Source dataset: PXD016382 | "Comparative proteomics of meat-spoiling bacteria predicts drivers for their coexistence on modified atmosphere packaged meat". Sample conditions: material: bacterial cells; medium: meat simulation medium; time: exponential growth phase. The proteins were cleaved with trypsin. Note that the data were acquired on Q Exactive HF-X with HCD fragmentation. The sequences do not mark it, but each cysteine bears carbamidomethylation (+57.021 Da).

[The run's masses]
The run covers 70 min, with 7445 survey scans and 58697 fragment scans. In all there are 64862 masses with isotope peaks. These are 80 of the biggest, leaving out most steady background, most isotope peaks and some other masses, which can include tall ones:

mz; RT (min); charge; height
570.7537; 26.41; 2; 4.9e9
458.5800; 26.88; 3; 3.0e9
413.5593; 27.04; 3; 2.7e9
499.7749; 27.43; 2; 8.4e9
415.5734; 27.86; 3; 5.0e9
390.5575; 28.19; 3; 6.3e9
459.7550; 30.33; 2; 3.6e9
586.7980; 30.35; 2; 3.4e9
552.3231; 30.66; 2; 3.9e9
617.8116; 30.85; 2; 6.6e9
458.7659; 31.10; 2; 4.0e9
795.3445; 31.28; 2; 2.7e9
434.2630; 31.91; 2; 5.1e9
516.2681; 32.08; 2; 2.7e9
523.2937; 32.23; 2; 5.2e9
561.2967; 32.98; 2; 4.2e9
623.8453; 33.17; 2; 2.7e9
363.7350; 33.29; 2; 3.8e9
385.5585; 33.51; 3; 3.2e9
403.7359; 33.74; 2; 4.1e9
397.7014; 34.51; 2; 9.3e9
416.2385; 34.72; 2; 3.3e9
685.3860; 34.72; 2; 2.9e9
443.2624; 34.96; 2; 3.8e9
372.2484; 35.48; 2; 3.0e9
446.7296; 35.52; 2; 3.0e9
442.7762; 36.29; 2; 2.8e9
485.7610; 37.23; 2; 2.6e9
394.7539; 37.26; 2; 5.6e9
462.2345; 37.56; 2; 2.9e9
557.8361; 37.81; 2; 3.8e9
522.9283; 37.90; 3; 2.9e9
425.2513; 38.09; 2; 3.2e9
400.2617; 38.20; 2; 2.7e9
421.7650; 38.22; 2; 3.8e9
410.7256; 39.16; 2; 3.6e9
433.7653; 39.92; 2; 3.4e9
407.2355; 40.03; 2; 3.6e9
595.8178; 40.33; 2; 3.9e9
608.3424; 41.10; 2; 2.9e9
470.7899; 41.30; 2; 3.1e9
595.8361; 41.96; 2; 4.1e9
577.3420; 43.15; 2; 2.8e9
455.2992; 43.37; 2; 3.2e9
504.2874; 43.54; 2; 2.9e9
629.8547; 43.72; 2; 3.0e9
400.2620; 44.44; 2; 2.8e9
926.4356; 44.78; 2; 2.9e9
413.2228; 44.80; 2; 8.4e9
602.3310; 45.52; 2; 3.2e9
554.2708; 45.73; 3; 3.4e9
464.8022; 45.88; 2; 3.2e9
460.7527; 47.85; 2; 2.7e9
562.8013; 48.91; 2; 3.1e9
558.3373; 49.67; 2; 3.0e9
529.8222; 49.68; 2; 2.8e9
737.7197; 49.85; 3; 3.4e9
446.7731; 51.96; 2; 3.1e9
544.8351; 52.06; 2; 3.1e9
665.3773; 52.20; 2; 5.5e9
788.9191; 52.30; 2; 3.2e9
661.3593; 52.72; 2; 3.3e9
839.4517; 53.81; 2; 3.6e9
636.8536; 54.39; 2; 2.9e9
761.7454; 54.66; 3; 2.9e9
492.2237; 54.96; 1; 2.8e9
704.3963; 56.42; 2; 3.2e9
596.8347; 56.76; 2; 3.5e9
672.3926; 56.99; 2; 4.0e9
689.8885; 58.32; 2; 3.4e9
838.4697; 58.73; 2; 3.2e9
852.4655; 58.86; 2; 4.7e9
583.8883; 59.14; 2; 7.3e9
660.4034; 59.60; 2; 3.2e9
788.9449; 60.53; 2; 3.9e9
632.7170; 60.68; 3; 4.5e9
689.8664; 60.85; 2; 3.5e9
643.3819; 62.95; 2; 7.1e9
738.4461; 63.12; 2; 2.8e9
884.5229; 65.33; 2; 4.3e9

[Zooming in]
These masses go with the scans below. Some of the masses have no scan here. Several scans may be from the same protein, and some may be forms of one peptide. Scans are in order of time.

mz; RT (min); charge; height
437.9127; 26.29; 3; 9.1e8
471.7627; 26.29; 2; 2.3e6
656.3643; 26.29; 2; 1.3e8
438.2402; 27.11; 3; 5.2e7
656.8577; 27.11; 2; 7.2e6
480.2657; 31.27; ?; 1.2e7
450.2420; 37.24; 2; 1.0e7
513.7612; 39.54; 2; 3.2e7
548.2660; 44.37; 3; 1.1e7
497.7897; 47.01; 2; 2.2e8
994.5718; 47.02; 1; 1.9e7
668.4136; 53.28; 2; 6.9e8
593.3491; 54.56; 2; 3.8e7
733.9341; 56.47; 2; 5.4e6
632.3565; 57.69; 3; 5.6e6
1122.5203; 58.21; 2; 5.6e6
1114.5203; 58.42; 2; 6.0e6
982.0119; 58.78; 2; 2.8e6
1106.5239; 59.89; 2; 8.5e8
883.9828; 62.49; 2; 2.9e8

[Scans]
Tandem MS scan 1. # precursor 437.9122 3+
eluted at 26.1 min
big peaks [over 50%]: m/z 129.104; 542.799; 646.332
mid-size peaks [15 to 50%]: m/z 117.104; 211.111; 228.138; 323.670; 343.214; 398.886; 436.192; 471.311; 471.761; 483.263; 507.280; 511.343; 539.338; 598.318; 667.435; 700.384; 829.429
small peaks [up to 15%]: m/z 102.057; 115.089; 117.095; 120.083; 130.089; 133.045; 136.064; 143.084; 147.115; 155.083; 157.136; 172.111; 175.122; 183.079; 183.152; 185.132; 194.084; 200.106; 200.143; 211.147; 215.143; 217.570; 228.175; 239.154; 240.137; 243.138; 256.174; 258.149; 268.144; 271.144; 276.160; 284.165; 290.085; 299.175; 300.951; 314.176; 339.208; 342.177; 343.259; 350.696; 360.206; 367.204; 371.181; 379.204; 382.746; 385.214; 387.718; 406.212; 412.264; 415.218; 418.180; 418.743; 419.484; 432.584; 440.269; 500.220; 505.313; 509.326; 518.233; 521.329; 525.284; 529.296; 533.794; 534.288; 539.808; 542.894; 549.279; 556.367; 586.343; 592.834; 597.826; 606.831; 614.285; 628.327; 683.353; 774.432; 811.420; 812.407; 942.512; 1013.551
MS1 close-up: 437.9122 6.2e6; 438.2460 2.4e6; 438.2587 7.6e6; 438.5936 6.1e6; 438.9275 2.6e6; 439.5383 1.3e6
Ion assignments:
E immonium	102.06
y3++	172.11
y1+	175.12
a2+	200.14
b2-NH3+	211.11
b2+	228.14
int QAA	271.14
b3+	299.18
int ALE	314.18
y3+	343.21
y6++	350.70
int AALE	385.21
y7-H2O++	406.21
y7++	415.22
y4+	471.31
y8++	471.76
y9++	507.28
y10-H2O++	533.79
y10-NH3++	534.29
y10++	542.80
y5+	586.34
y11-H2O++	597.83
y11-NH3++	598.32
y11++	606.83
y6-NH3+	683.35
y6+	700.38
y7-H2O+	811.42
y7-NH3+	812.41
y7+	829.43
y8+	942.51
y9+	1013.55
Putative IDs:
1. VQAALENDKPAR: 0.99
Protein: Ribosome-binding ATPase YchF (engD, A0A1D2KFK5)
Further peaks fit a co-eluting peptide: VRPSVKPICEK [z=3] - y1+ 147.12, y2+ 276.16, y3+ 436.19, b4+ 440.27, b5+ 539.34, y4+ 549.28, y5+ 646.33, b6+ 667.44, y6+ 774.43

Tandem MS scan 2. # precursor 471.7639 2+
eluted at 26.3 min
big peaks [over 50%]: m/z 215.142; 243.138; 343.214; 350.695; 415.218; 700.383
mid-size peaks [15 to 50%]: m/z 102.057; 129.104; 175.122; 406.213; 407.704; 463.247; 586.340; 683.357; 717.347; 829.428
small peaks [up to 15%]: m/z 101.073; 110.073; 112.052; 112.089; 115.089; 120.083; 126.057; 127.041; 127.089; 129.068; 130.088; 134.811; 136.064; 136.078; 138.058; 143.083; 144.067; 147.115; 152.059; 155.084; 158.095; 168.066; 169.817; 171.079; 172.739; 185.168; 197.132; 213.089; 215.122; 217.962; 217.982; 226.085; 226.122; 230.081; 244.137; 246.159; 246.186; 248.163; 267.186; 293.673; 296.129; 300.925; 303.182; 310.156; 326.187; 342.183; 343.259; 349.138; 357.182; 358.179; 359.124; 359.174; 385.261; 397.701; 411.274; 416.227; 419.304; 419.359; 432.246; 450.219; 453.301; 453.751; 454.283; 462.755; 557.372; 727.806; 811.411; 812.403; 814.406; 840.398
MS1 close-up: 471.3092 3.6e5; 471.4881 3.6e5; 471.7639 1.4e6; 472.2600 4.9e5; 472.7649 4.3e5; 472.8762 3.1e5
Compared with scan 1, the neutral mass is about 369.20 Da lighter. The two peak together, so the shorter may have broken off the longer in the ion source. Recurring here: scan 1's y1+, y3+, y5+, y6+, y6++, y7+ and y7++.
Ion assignments:
E immonium	102.06
R-NH3 immonium	112.09
y1-NH3+	158.10
y1+	175.12
a2+	215.14
int ND	230.08
b2+	243.14
y2+	246.16
y5++	293.67
y3-NH3+	326.19
y6-NH3++	342.18
y3+	343.21
y6++	350.70
b3+	357.18
int NDK	358.18
int END	359.12
y7-H2O++	406.21
y7++	415.22
y4-H2O+	453.30
y4-NH3+	454.28
precursor-H2O++	462.76
precursor-NH3++	463.25
y5+	586.34
y6-NH3+	683.36
y6+	700.38
y7-H2O+	811.41
y7-NH3+	812.40
y7+	829.43
Putative IDs:
1. LENDKPAR: 0.99
Protein: Ribosome-binding ATPase YchF (engD, A0A1D2KFK5)

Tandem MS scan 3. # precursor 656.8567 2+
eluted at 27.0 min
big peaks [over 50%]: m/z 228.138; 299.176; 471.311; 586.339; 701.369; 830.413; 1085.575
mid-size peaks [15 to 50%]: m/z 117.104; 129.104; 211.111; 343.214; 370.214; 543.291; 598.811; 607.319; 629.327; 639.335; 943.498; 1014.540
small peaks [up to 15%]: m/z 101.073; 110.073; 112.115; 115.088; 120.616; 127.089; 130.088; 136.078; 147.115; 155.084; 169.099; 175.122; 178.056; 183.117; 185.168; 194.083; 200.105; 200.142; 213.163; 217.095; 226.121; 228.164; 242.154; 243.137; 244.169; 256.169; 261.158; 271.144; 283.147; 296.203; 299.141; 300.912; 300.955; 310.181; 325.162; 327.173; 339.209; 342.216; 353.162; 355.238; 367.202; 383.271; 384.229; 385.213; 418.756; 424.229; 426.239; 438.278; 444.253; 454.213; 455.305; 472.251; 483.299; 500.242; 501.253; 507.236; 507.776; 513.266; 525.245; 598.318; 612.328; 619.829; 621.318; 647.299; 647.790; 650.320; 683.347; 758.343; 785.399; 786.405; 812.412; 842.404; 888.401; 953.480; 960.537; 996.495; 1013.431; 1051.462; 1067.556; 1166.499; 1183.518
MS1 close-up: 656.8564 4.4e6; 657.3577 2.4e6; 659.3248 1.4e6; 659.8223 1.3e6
Against scan 1, this peptide measures about 0.98 Da heavier. Shared peaks include that scan's b2+, b3+, y1+, y3+, y4+ and y5+. Moved by the same mass, divided by the ion's charge: scan 1's y6+ to 701.37, y7+ to 830.41, y8+ to 943.50, y8++ to 472.25, y9+ to 1014.54.
Ion assignments:
Q immonium	101.07
int PA	169.10
y1+	175.12
int QA	200.11
a2+	200.14
b2-NH3+	211.11
b2+	228.14
int LE	243.14
int AAL	256.17
int QAA	271.14
b3+	299.18
a4+	342.22
y3+	343.21
b4+	370.21
int QAAL	384.23
int AALE	385.21
a5+	455.31
y4+	471.31
y8++	472.25
b5+	483.30
y9++	507.78
y10++	543.29
y5+	586.34
y11-H2O++	598.32
y11-NH3++	598.81
y11++	607.32
y6+	701.37
y7+	830.41
b8+	842.40
y8+	943.50
b9-NH3+	953.48
y9+	1014.54
b10+	1067.56
y10+	1085.58
Putative IDs:
1. VQAALEN(deam)DKPAR: 0.99
Protein: Ribosome-binding ATPase YchF (engD, A0A1D2KFK5)

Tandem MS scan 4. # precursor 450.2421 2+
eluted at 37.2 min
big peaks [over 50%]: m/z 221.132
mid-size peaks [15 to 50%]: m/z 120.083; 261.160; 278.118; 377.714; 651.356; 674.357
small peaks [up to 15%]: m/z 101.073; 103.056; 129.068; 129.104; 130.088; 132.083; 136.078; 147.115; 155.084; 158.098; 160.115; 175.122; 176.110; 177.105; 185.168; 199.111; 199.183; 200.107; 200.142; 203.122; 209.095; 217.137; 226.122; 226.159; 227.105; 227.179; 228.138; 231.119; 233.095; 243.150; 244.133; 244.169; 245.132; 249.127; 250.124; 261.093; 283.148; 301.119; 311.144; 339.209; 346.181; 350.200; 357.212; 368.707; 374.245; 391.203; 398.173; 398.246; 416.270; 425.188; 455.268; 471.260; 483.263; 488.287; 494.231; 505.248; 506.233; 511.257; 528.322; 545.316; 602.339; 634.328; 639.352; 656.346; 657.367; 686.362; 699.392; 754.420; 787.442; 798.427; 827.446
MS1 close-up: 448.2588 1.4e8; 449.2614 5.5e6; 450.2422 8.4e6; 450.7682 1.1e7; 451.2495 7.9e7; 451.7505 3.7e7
Ion assignments:
F immonium	120.08
y1-H2O+	129.10
y1-NH3+	130.09
Y immonium	136.08
y1+	147.12
int NI-CO	200.14
a2+	221.13
int NI	228.14
b2-H2O+	231.12
y2-H2O+	243.15
y2-NH3+	244.13
b2+	249.13
int YN-CO	250.12
y2+	261.16
int YN	278.12
int FY-CO	283.15
int FY	311.14
y3+	374.25
y6-NH3++	391.20
int FYN	425.19
y4-NH3+	471.26
y4+	488.29
int YNIN	505.25
y5-NH3+	634.33
y5+	651.36
y6+	798.43
Putative IDs:
1. TFYNINK: 0.99
Protein: Enolase (eno, A0A1D2K5L8)

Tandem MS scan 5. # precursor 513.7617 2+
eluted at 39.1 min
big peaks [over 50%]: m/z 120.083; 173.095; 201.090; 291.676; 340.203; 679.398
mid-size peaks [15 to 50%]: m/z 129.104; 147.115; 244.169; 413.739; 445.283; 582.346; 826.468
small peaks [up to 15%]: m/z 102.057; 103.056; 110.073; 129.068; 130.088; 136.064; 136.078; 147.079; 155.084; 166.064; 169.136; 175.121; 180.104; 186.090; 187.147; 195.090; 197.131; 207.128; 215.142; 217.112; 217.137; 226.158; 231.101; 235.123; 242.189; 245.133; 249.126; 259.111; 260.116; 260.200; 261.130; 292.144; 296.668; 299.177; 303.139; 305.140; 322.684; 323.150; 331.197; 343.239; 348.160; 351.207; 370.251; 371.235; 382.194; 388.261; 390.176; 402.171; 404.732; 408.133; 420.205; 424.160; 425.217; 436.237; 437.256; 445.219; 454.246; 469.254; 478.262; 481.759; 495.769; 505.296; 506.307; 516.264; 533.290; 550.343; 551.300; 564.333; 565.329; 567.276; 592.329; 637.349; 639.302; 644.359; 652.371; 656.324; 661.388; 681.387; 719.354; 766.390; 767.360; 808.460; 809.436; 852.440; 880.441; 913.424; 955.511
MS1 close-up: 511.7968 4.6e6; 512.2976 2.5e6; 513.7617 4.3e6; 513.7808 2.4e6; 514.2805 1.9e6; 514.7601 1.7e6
Ion assignments:
E immonium	102.06
y1-H2O+	129.10
y1-NH3+	130.09
Y immonium	136.08
y1+	147.12
b2-CH4SO+	197.13
y2-H2O+	226.16
y2+	244.17
b2+	261.13
y3+	343.24
b3+	390.18
precursor-CH4SO++	481.76
y4+	506.31
y5+	637.35
b6-CH4SO+	719.35
y6+	766.39
y7+	913.42
Putative IDs:
1. LM(ox)EMYVPK: 0.90
Protein: Ribosome-binding ATPase YchF (engD, A0A1D2KFK5)

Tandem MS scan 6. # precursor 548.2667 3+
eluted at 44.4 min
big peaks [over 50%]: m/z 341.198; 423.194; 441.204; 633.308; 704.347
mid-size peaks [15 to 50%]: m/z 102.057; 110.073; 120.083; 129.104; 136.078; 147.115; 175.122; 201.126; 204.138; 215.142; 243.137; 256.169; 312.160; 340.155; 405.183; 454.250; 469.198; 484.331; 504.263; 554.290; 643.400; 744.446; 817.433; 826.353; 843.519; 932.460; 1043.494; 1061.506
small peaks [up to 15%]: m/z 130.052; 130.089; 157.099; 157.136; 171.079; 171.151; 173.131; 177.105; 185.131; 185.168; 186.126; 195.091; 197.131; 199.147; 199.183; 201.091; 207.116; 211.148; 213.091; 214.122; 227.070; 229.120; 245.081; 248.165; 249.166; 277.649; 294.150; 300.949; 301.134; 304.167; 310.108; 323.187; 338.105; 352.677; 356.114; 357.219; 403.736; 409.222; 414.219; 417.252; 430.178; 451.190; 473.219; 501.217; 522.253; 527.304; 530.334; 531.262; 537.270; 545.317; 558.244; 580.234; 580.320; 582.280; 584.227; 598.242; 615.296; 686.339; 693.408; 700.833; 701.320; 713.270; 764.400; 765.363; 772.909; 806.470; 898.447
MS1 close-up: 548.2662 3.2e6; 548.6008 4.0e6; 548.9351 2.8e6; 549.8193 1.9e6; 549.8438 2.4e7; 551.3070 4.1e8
Ion assignments:
E immonium	102.06
H immonium	110.07
y1-H2O+	129.10
y1-NH3+	130.09
Y immonium	136.08
y1+	147.12
int LA-CO	157.14
int LA	185.13
y2-H2O+	186.13
int HG	195.09
int AE	201.09
int DL-CO	201.13
y2+	204.14
a2+	215.14
int ED(-h2o)	227.07
int DL	229.12
b2+	243.14
int ED	245.08
int YH	301.13
a3+	312.16
y3-H2O+	323.19
int ED(-h2o)E-H2O	338.11
b3+	340.16
y3+	341.20
y6++	352.68
int ED(-h2o)E	356.11
y7++	409.22
int EYH	430.18
a4+	441.20
b4-H2O+	451.19
b4+	469.20
int AEYH	501.22
y4+	504.26
y9-H2O++	522.25
y9++	531.26
a5+	554.29
b5+	582.28
y5-H2O+	615.30
y5+	633.31
y6-H2O+	686.34
y12++	700.83
y6+	704.35
y7+	817.43
b7+	826.35
y8+	932.46
y9-H2O+	1043.49
y9+	1061.51
Putative IDs:
1. IED(-h2o)ELEDLAEYHGK: 0.80
2. IEDE(-h2o)LEDLAEYHGK: 0.10
Protein: Enolase (eno, A0A1D2K5L8)

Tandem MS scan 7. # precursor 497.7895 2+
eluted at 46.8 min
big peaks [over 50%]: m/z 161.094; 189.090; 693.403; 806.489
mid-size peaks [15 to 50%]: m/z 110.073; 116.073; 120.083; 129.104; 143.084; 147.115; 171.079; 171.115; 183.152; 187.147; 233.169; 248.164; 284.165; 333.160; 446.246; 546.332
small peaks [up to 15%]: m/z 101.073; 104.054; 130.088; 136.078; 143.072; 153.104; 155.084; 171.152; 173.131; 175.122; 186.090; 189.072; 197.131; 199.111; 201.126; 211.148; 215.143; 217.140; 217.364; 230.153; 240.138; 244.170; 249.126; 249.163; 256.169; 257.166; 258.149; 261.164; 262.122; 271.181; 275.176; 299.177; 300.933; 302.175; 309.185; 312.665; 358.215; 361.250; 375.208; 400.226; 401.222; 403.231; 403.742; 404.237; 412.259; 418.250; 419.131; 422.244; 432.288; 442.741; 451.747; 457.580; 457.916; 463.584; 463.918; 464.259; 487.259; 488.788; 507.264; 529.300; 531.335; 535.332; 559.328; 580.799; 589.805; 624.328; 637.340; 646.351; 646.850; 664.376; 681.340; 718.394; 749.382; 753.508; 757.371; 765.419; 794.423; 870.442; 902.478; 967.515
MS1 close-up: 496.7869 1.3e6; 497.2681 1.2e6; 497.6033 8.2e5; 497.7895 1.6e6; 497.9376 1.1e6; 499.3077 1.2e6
Ion assignments:
F immonium	120.08
y1-H2O+	129.10
y1-NH3+	130.09
y1+	147.12
a2+	161.09
b2-H2O+	171.08
int NA	186.09
int TL-CO	187.15
b2+	189.09
int TL-H2O	197.13
int TL	215.14
y2-H2O+	230.15
int LF-CO	233.17
y2+	248.16
int LF	261.16
int FN	262.12
b3-H2O+	284.17
int NAI	299.18
b3+	302.18
int FNA	333.16
y3+	361.25
int LFN	375.21
int NAIT	400.23
y4+	432.29
int LFNA	446.25
precursor-H2O++	488.79
y5+	546.33
y6+	693.40
y7+	806.49
Putative IDs:
1. STLFNAITK: 0.99
Protein: Ribosome-binding ATPase YchF (engD, A0A1D2KFK5)

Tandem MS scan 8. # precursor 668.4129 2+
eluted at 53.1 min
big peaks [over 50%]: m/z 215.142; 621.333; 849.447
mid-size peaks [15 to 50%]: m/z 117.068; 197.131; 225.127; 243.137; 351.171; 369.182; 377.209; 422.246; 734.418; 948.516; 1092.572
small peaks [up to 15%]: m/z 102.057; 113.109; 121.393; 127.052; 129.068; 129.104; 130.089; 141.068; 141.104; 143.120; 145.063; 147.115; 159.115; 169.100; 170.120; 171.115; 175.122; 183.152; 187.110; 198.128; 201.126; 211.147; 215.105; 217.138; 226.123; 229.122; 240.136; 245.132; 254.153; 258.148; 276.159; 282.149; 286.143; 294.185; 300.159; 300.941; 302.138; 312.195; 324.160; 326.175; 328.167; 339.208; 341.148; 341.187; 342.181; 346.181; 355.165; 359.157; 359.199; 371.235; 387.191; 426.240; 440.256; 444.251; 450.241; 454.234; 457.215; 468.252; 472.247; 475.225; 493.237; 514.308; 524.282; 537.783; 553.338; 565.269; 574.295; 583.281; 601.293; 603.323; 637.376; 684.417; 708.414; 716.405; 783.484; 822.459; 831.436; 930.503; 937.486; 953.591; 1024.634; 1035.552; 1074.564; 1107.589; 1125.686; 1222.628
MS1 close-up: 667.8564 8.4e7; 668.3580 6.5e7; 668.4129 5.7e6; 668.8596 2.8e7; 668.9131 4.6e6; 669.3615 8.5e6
Ion assignments:
y1-H2O+	129.10
y1-NH3+	130.09
y1+	147.12
a2+	183.15
y2-NH3+	187.11
b2+	211.15
b3-H2O+	294.19
b3+	312.20
b5-H2O+	422.25
b5+	440.26
y5+	514.31
b6+	553.34
y7+	684.42
y8+	783.48
y10+	953.59
y11+	1024.63
y12+	1125.69
Putative IDs:
1. PLTAGIVGLPNVGK: 0.90
Protein: Ribosome-binding ATPase YchF (engD, A0A1D2KFK5)
Further peaks fit a co-eluting peptide: ELGSVDLPFTEK [z=2] - b2+ 243.14, y2+ 276.16, b3+ 300.16, y3+ 377.21, b4+ 387.19, y4+ 524.28, b6+ 601.29, y5+ 621.33, y6+ 734.42, y7+ 849.45, y8+ 948.52, y9+ 1035.55, y10+ 1092.57

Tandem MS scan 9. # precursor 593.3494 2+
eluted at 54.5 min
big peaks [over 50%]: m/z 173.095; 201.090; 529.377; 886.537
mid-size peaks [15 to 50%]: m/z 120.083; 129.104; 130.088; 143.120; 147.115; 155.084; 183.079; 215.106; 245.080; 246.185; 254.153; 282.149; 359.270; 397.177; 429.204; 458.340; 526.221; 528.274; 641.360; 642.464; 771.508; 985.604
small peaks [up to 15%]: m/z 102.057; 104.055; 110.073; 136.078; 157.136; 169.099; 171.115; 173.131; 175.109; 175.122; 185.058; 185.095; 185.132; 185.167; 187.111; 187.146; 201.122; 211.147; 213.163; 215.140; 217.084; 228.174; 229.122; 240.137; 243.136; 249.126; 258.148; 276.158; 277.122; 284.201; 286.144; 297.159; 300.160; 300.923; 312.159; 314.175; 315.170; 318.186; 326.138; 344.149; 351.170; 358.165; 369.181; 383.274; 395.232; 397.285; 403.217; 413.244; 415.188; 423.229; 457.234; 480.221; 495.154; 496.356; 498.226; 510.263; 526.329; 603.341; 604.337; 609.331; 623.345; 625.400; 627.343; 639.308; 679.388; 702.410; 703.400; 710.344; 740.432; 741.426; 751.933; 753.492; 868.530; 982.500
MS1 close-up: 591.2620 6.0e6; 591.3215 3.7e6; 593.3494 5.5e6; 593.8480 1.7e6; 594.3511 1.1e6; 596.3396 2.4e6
Ion assignments:
a1+	102.06
y1-H2O+	129.10
y1-NH3+	130.09
int AV-CO	143.12
y1+	147.12
int LA-CO	157.14
int AV	171.12
a2+	173.10
b2-H2O+	183.08
int LA	185.13
int VL-CO	185.17
int VD-CO	187.11
b2+	201.09
int VL	213.16
int VD	215.11
int EL-CO	215.14
int DE-CO	217.08
y2-H2O+	228.17
int EL	243.14
int DE	245.08
y2+	246.19
b3-H2O+	282.15
int LAV	284.20
int AVD	286.14
b3+	300.16
int ELA	314.18
int VDE-H2O	326.14
int VDE	344.15
int DEL	358.17
y3+	359.27
b4-H2O+	397.18
int LAVL	397.29
int ELAV	413.24
b4+	415.19
int DELA	429.20
int VDEL	457.23
y4+	458.34
b5-H2O+	526.22
y5+	529.38
b6-H2O+	639.31
y6+	642.46
b7-H2O+	710.34
y7-H2O+	753.49
y7+	771.51
y8-H2O+	868.53
y8+	886.54
y9+	985.60
Putative IDs:
1. EAVDELAVLVK: 0.99
Protein: Ribosome-binding ATPase YchF (engD, A0A1D2KFK5)

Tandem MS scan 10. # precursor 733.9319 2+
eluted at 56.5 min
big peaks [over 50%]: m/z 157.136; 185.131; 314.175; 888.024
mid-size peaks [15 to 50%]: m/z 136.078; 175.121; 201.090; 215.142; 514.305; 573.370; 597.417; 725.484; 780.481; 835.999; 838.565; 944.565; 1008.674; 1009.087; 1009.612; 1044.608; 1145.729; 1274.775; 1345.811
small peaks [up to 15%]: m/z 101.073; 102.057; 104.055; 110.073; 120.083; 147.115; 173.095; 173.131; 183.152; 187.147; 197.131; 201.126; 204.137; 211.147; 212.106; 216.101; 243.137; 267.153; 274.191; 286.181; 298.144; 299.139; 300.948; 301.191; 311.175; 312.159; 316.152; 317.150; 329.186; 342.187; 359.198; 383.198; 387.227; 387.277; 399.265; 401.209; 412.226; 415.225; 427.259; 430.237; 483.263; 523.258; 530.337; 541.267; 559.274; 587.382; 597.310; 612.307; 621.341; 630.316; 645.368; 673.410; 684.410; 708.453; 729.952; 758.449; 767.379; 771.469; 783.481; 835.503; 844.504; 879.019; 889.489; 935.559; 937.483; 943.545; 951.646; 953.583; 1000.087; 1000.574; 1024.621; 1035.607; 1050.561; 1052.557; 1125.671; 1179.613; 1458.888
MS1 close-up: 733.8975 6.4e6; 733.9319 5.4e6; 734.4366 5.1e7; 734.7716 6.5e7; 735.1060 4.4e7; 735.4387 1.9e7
Relative to scan 8, this peptide measures about 131.04 Da heavier. Shared peaks include scan 8's y1+, y5+, y7+, y8+, y10+, y11+ and y12+. Moved by the same mass: scan 8's b2+ to 342.19 (b3+ here).
Ion assignments:
M immonium	104.06
y1+	147.12
y2+	204.14
y3-NH3+	286.18
b3+	342.19
y5+	514.31
y7+	684.41
y8+	783.48
b10-H2O+	935.56
y10+	953.58
y11+	1024.62
y12+	1125.67
Putative IDs:
1. MPLTAGIVGLPNVGK: 0.90
Protein: Ribosome-binding ATPase YchF (engD, A0A1D2KFK5)

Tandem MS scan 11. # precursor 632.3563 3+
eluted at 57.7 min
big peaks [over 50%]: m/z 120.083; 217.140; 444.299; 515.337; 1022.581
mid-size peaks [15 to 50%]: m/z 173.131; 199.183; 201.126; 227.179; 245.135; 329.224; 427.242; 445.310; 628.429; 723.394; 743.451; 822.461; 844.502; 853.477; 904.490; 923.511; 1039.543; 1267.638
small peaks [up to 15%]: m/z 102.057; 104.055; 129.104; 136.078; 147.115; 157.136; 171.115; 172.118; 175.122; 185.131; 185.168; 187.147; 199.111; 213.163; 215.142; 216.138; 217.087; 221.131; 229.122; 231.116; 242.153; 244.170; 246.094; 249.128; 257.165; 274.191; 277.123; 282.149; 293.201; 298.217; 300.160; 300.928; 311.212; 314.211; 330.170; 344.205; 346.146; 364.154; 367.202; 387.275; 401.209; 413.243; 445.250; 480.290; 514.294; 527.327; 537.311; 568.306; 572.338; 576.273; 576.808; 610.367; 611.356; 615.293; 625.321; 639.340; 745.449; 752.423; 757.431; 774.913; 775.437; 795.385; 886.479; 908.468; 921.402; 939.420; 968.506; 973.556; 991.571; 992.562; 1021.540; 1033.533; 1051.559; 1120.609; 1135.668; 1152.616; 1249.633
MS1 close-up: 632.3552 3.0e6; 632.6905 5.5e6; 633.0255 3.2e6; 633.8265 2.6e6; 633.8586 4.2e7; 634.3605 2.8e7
Ion assignments:
E immonium	102.06
F immonium	120.08
int IA-CO	157.14
int GI	171.12
int SI-CO	173.13
y1+	175.12
int IA	185.13
int IV-CO	185.17
b2-NH3+	199.11
int SI	201.13
int IV	213.16
b2+	216.14
int TD	217.09
int TF-CO	221.13
int DI	229.12
int TF-H2O	231.12
int IAG	242.15
int TF	249.13
y2-NH3+	257.17
y2+	274.19
int FE	277.12
int PTT-H2O	282.15
int PTT	300.16
b3-H2O+	311.21
b3+	329.22
int TDI	330.17
int FTD-H2O	346.15
int FTD	364.15
y3+	387.28
int TDIA	401.21
int IPTT	413.24
y4+	444.30
y5+	515.34
b5+	527.33
int PTTFE	576.27
b10++	576.81
b6-H2O+	610.37
b11-H2O++	625.32
y6+	628.43
y7+	743.45
b7-H2O+	757.43
y14-H2O++	774.91
y8+	844.50
b8-H2O+	886.48
b8+	904.49
y9-H2O+	973.56
y9+	991.57
b9+	1051.56
y10+	1120.61
b10+	1152.62
b11-H2O+	1249.63
b11+	1267.64
Putative IDs:
1. KSIPTTFEFTDIAGIVR: 0.99
Protein: Ribosome-binding ATPase YchF (engD, A0A1D2KFK5)

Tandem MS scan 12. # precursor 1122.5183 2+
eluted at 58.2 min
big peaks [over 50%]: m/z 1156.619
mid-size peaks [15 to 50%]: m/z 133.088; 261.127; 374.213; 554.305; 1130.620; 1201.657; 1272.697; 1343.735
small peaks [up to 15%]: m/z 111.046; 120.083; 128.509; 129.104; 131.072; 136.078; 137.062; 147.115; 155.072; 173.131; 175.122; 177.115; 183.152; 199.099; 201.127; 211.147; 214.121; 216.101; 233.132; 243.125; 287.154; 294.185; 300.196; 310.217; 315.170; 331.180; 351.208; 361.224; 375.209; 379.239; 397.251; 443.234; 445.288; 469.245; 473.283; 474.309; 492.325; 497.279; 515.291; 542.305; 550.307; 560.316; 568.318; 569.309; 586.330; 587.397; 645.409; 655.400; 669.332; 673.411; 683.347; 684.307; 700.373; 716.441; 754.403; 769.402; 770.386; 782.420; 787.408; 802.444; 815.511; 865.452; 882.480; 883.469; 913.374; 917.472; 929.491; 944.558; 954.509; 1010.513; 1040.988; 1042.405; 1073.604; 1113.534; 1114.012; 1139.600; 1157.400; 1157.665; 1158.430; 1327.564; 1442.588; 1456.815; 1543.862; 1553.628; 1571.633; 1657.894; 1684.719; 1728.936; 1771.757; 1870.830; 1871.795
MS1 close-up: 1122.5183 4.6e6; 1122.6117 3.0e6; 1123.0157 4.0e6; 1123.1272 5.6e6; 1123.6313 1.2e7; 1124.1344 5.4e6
Ion assignments:
F immonium	120.08
y1-H2O+	129.10
Y immonium	136.08
y1+	147.12
a2+	233.13
b2+	261.13
y2+	294.19
int IVS	300.20
int PIV	310.22
y3+	351.21
b3+	374.21
int PIVS	397.25
a4+	445.29
b4+	473.28
b5-H2O+	542.31
b5+	560.32
y5+	684.31
b7+	802.44
y7+	913.37
b8+	917.47
y18++	1040.99
precursor-NH3++	1114.01
y11+	1327.56
y12+	1442.59
y13-H2O+	1553.63
y13+	1571.63
y14+	1684.72
y15+	1771.76
y16+	1870.83
Putative IDs:
1. YPIVSIEDGLDENDW(diox)DGFK: 0.90
Protein: Enolase (eno, A0A1D2K5L8)

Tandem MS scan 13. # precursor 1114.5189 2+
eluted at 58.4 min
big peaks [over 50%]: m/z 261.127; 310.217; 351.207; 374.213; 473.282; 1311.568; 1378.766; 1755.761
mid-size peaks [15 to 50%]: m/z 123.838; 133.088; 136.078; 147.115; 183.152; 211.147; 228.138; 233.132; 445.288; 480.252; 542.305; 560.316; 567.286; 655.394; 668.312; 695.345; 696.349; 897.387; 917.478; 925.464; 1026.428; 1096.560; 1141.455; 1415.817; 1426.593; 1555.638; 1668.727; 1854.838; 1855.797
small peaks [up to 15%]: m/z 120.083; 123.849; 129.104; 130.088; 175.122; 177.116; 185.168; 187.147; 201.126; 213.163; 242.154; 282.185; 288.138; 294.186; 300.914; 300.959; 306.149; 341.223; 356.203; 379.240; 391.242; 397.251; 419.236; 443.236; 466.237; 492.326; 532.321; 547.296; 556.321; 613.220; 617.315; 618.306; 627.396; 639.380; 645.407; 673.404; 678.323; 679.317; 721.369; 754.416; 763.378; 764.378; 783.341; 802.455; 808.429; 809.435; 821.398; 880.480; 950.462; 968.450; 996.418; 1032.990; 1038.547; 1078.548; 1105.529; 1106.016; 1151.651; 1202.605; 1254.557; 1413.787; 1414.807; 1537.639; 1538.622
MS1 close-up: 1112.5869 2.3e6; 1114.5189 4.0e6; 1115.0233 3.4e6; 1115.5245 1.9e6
Compared with scan 12, the neutral mass is about 16.00 Da lighter. Recurring here: scan 12's b2+, b3+, b4+, b5+, b8+, y1+, y2+ and y3+. Shifted by that mass: scan 12's y5+ to 668.31, y7+ to 897.39, y11+ to 1311.57, y12+ to 1426.59, y13+ to 1555.64.
Ion assignments:
F immonium	120.08
y1-H2O+	129.10
y1-NH3+	130.09
Y immonium	136.08
y1+	147.12
int PI-CO	183.15
int IV-CO	185.17
int SI	201.13
int PI	211.15
int IV	213.16
a2+	233.13
b2+	261.13
y2+	294.19
int PIV	310.22
y3+	351.21
b3-H2O+	356.20
b3+	374.21
int PIVS	397.25
a4+	445.29
y4+	466.24
b4+	473.28
a5+	532.32
b5-H2O+	542.31
b5+	560.32
int PIVSIE	639.38
a6+	645.41
b6-H2O+	655.39
y5+	668.31
b6+	673.40
y6+	783.34
y7+	897.39
b8+	917.48
y8+	1026.43
y18++	1032.99
precursor-NH3++	1106.02
y9+	1141.46
b11+	1202.61
y11+	1311.57
y12+	1426.59
y13-H2O+	1537.64
y13-NH3+	1538.62
y13+	1555.64
y14+	1668.73
y15+	1755.76
y16+	1854.84
Putative IDs:
1. YPIVSIEDGLDENDW(ox)DGFK: 0.90
Protein: Enolase (eno, A0A1D2K5L8)

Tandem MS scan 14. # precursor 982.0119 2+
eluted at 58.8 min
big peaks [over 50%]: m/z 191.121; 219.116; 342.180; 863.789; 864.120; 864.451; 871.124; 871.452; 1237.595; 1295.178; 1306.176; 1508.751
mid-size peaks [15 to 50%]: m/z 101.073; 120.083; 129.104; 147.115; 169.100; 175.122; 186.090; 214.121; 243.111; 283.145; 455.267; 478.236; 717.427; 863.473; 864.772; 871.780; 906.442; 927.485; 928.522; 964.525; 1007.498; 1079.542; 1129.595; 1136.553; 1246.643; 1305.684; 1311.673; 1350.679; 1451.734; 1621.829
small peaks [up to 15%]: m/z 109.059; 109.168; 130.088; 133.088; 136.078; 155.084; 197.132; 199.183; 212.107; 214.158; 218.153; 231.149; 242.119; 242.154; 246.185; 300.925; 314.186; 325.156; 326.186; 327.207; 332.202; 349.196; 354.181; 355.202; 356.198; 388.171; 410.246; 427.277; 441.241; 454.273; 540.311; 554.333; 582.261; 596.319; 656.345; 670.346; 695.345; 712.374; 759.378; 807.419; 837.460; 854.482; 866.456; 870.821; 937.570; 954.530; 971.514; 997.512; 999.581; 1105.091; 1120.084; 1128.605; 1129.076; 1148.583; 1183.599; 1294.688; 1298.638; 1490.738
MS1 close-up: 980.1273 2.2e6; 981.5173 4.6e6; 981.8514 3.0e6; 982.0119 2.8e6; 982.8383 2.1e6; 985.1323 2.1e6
Ion assignments:
Q immonium	101.07
F immonium	120.08
y1-H2O+	129.10
y1-NH3+	130.09
y1+	147.12
b2+	214.12
y2+	218.15
a3+	314.19
b3-NH3+	325.16
b3+	342.18
y3+	349.20
int NQI	356.20
b4+	455.27
y4+	478.24
b6-NH3+	596.32
y7+	759.38
y16-H2O++	866.46
y8+	906.44
y9+	1007.50
y10+	1136.55
y11+	1237.60
y12+	1350.68
y13+	1451.73
y14-H2O+	1490.74
y14+	1508.75
y15+	1621.83
Putative IDs:
1. VNQIGTLTETFD(-h2o)AIEMAK: 0.85
2. another sequence or form: 0.15
Protein: Enolase (eno, A0A1D2K5L8)

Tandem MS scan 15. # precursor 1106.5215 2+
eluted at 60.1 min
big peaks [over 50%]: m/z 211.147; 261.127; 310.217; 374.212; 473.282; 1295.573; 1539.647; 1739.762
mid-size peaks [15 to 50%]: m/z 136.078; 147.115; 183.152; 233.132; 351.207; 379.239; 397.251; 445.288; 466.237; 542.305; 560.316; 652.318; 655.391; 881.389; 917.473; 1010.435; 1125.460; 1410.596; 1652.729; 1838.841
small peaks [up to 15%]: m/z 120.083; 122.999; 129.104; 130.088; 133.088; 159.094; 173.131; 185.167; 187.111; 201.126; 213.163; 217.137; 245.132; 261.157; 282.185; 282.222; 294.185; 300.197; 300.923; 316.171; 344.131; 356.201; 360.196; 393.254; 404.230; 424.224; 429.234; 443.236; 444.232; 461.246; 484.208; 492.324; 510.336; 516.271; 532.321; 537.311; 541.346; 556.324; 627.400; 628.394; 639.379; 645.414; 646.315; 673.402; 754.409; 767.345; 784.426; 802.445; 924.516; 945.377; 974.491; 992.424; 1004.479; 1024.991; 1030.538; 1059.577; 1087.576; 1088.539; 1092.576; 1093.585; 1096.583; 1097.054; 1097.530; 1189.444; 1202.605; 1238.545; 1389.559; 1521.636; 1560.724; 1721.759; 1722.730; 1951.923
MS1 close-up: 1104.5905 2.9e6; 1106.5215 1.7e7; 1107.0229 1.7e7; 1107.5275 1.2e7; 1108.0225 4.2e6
Against scan 13, this peptide measures about 15.99 Da lighter. Recurring here: that scan's b5+, b6+, b8+, b11+, y1+, y2+, y3+ and y4+. Moved by the same mass: that scan's y5+ to 652.32, y6+ to 767.35, y7+ to 881.39, y8+ to 1010.44, y9+ to 1125.46.
Ion assignments:
F immonium	120.08
y1-H2O+	129.10
y1-NH3+	130.09
Y immonium	136.08
y1+	147.12
W immonium	159.09
int SI-CO	173.13
int PI-CO	183.15
int IV-CO	185.17
int VS	187.11
int SI	201.13
int PI	211.15
int IV	213.16
a2+	233.13
b2+	261.13
int IVS-H2O	282.19
y2+	294.19
int IVS	300.20
int PIV	310.22
y3+	351.21
b3-H2O+	356.20
b3+	374.21
int PIVS	397.25
a4+	445.29
y4+	466.24
b4+	473.28
int PIVSI	510.34
a5+	532.32
b5-H2O+	542.31
b5+	560.32
int PIVSIE	639.38
y5+	652.32
b6-H2O+	655.39
b6+	673.40
y6+	767.35
b7-H2O+	784.43
b7+	802.45
y7+	881.39
b8+	917.47
b9+	974.49
y8-H2O+	992.42
y8+	1010.44
y18++	1024.99
b10+	1087.58
y9+	1125.46
b11+	1202.61
y10+	1238.55
y11+	1295.57
y12+	1410.60
y13-H2O+	1521.64
y13+	1539.65
b14+	1560.72
y14+	1652.73
y15-H2O+	1721.76
y15-NH3+	1722.73
y15+	1739.76
y16+	1838.84
y17+	1951.92
Putative IDs:
1. YPIVSIEDGLDENDWDGFK: 0.99
Protein: Enolase (eno, A0A1D2K5L8)

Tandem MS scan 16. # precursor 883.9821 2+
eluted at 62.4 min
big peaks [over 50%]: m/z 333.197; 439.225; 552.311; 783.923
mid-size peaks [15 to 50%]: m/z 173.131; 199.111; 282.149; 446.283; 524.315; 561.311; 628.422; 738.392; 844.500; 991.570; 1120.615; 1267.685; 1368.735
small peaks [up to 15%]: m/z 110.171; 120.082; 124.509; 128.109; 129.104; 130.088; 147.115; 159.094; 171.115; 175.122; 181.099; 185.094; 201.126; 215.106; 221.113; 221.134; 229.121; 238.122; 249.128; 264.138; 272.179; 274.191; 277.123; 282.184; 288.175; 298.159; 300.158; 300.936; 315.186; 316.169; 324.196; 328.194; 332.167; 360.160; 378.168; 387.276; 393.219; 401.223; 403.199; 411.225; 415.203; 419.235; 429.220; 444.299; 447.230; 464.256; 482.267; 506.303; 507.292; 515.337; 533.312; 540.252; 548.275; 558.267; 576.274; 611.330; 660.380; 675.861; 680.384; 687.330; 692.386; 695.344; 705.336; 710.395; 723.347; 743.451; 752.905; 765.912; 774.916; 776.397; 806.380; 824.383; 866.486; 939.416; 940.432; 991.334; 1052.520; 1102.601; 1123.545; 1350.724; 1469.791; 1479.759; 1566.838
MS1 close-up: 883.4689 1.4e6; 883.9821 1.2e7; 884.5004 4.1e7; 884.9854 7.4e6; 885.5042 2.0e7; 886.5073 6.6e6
Relative to scan 11, the neutral mass is about 128.10 Da lighter. Recurring here: that scan's y3+, y4+, y5+, y6+, y7+, y8+, y9+ and y10+. Moved by the same mass: that scan's b3+ to 201.13 (b2+ here), b8+ to 776.40 (b7+ here).
Ion assignments:
F immonium	120.08
a2+	173.13
y1+	175.12
b2+	201.13
y2+	274.19
int PTT-H2O	282.15
int PTT	300.16
int TFE-H2O	360.16
int TFE	378.17
y3+	387.28
y4+	444.30
int PTTF	447.23
b5-H2O+	482.27
y5+	515.34
int PTTFE	576.27
y6+	628.42
y12-H2O++	675.86
int PTTFEF	723.35
y7+	743.45
y14-H2O++	774.92
b7+	776.40
y14++	783.92
y8+	844.50
y9+	991.57
y10-H2O+	1102.60
y10+	1120.62
y11+	1267.69
y12-H2O+	1350.72
y12+	1368.74
y13+	1469.79
y14+	1566.84
Putative IDs:
1. SIPTTFEFTDIAGIVR: 0.99
Protein: Ribosome-binding ATPase YchF (engD, A0A1D2KFK5)

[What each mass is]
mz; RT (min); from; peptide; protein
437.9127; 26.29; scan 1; VQAALENDKPAR; engD
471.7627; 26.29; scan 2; LENDKPAR; engD
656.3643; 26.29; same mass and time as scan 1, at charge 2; VQAALENDKPAR; engD
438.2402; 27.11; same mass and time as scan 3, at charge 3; VQAALEN(deam)DKPAR; engD
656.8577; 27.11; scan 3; VQAALEN(deam)DKPAR; engD
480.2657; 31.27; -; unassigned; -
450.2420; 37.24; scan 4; TFYNINK; eno
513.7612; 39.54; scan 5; LM(ox)EMYVPK; engD
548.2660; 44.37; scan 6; IED(-h2o)ELEDLAEYHGK (site uncertain); eno
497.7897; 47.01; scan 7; STLFNAITK; engD
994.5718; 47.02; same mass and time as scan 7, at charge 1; STLFNAITK; engD
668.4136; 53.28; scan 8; PLTAGIVGLPNVGK; engD
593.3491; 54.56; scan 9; EAVDELAVLVK; engD
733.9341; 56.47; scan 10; MPLTAGIVGLPNVGK; engD
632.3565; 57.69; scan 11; KSIPTTFEFTDIAGIVR; engD
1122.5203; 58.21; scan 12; YPIVSIEDGLDENDW(diox)DGFK; eno
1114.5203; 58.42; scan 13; YPIVSIEDGLDENDW(ox)DGFK; eno
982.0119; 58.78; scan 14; VNQIGTLTETFD(-h2o)AIEMAK; eno
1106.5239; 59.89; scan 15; YPIVSIEDGLDENDWDGFK; eno
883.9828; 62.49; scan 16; SIPTTFEFTDIAGIVR; engD

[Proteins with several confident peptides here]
- Scans 1, 2, 3, 5, 7, 8, 9, 10, 11 and 16: 9 peptides of Ribosome-binding ATPase YchF (engD, A0A1D2KFK5). These scans cover residues 1-24, 54-78 and 157-179 of its 366 residues.
- Scans 4, 6, 12, 13, 14 and 15: 4 peptides of Enolase (eno, A0A1D2K5L8). These scans cover residues 282-300, 341-358, 410-423 and 425-431 of its 431 residues.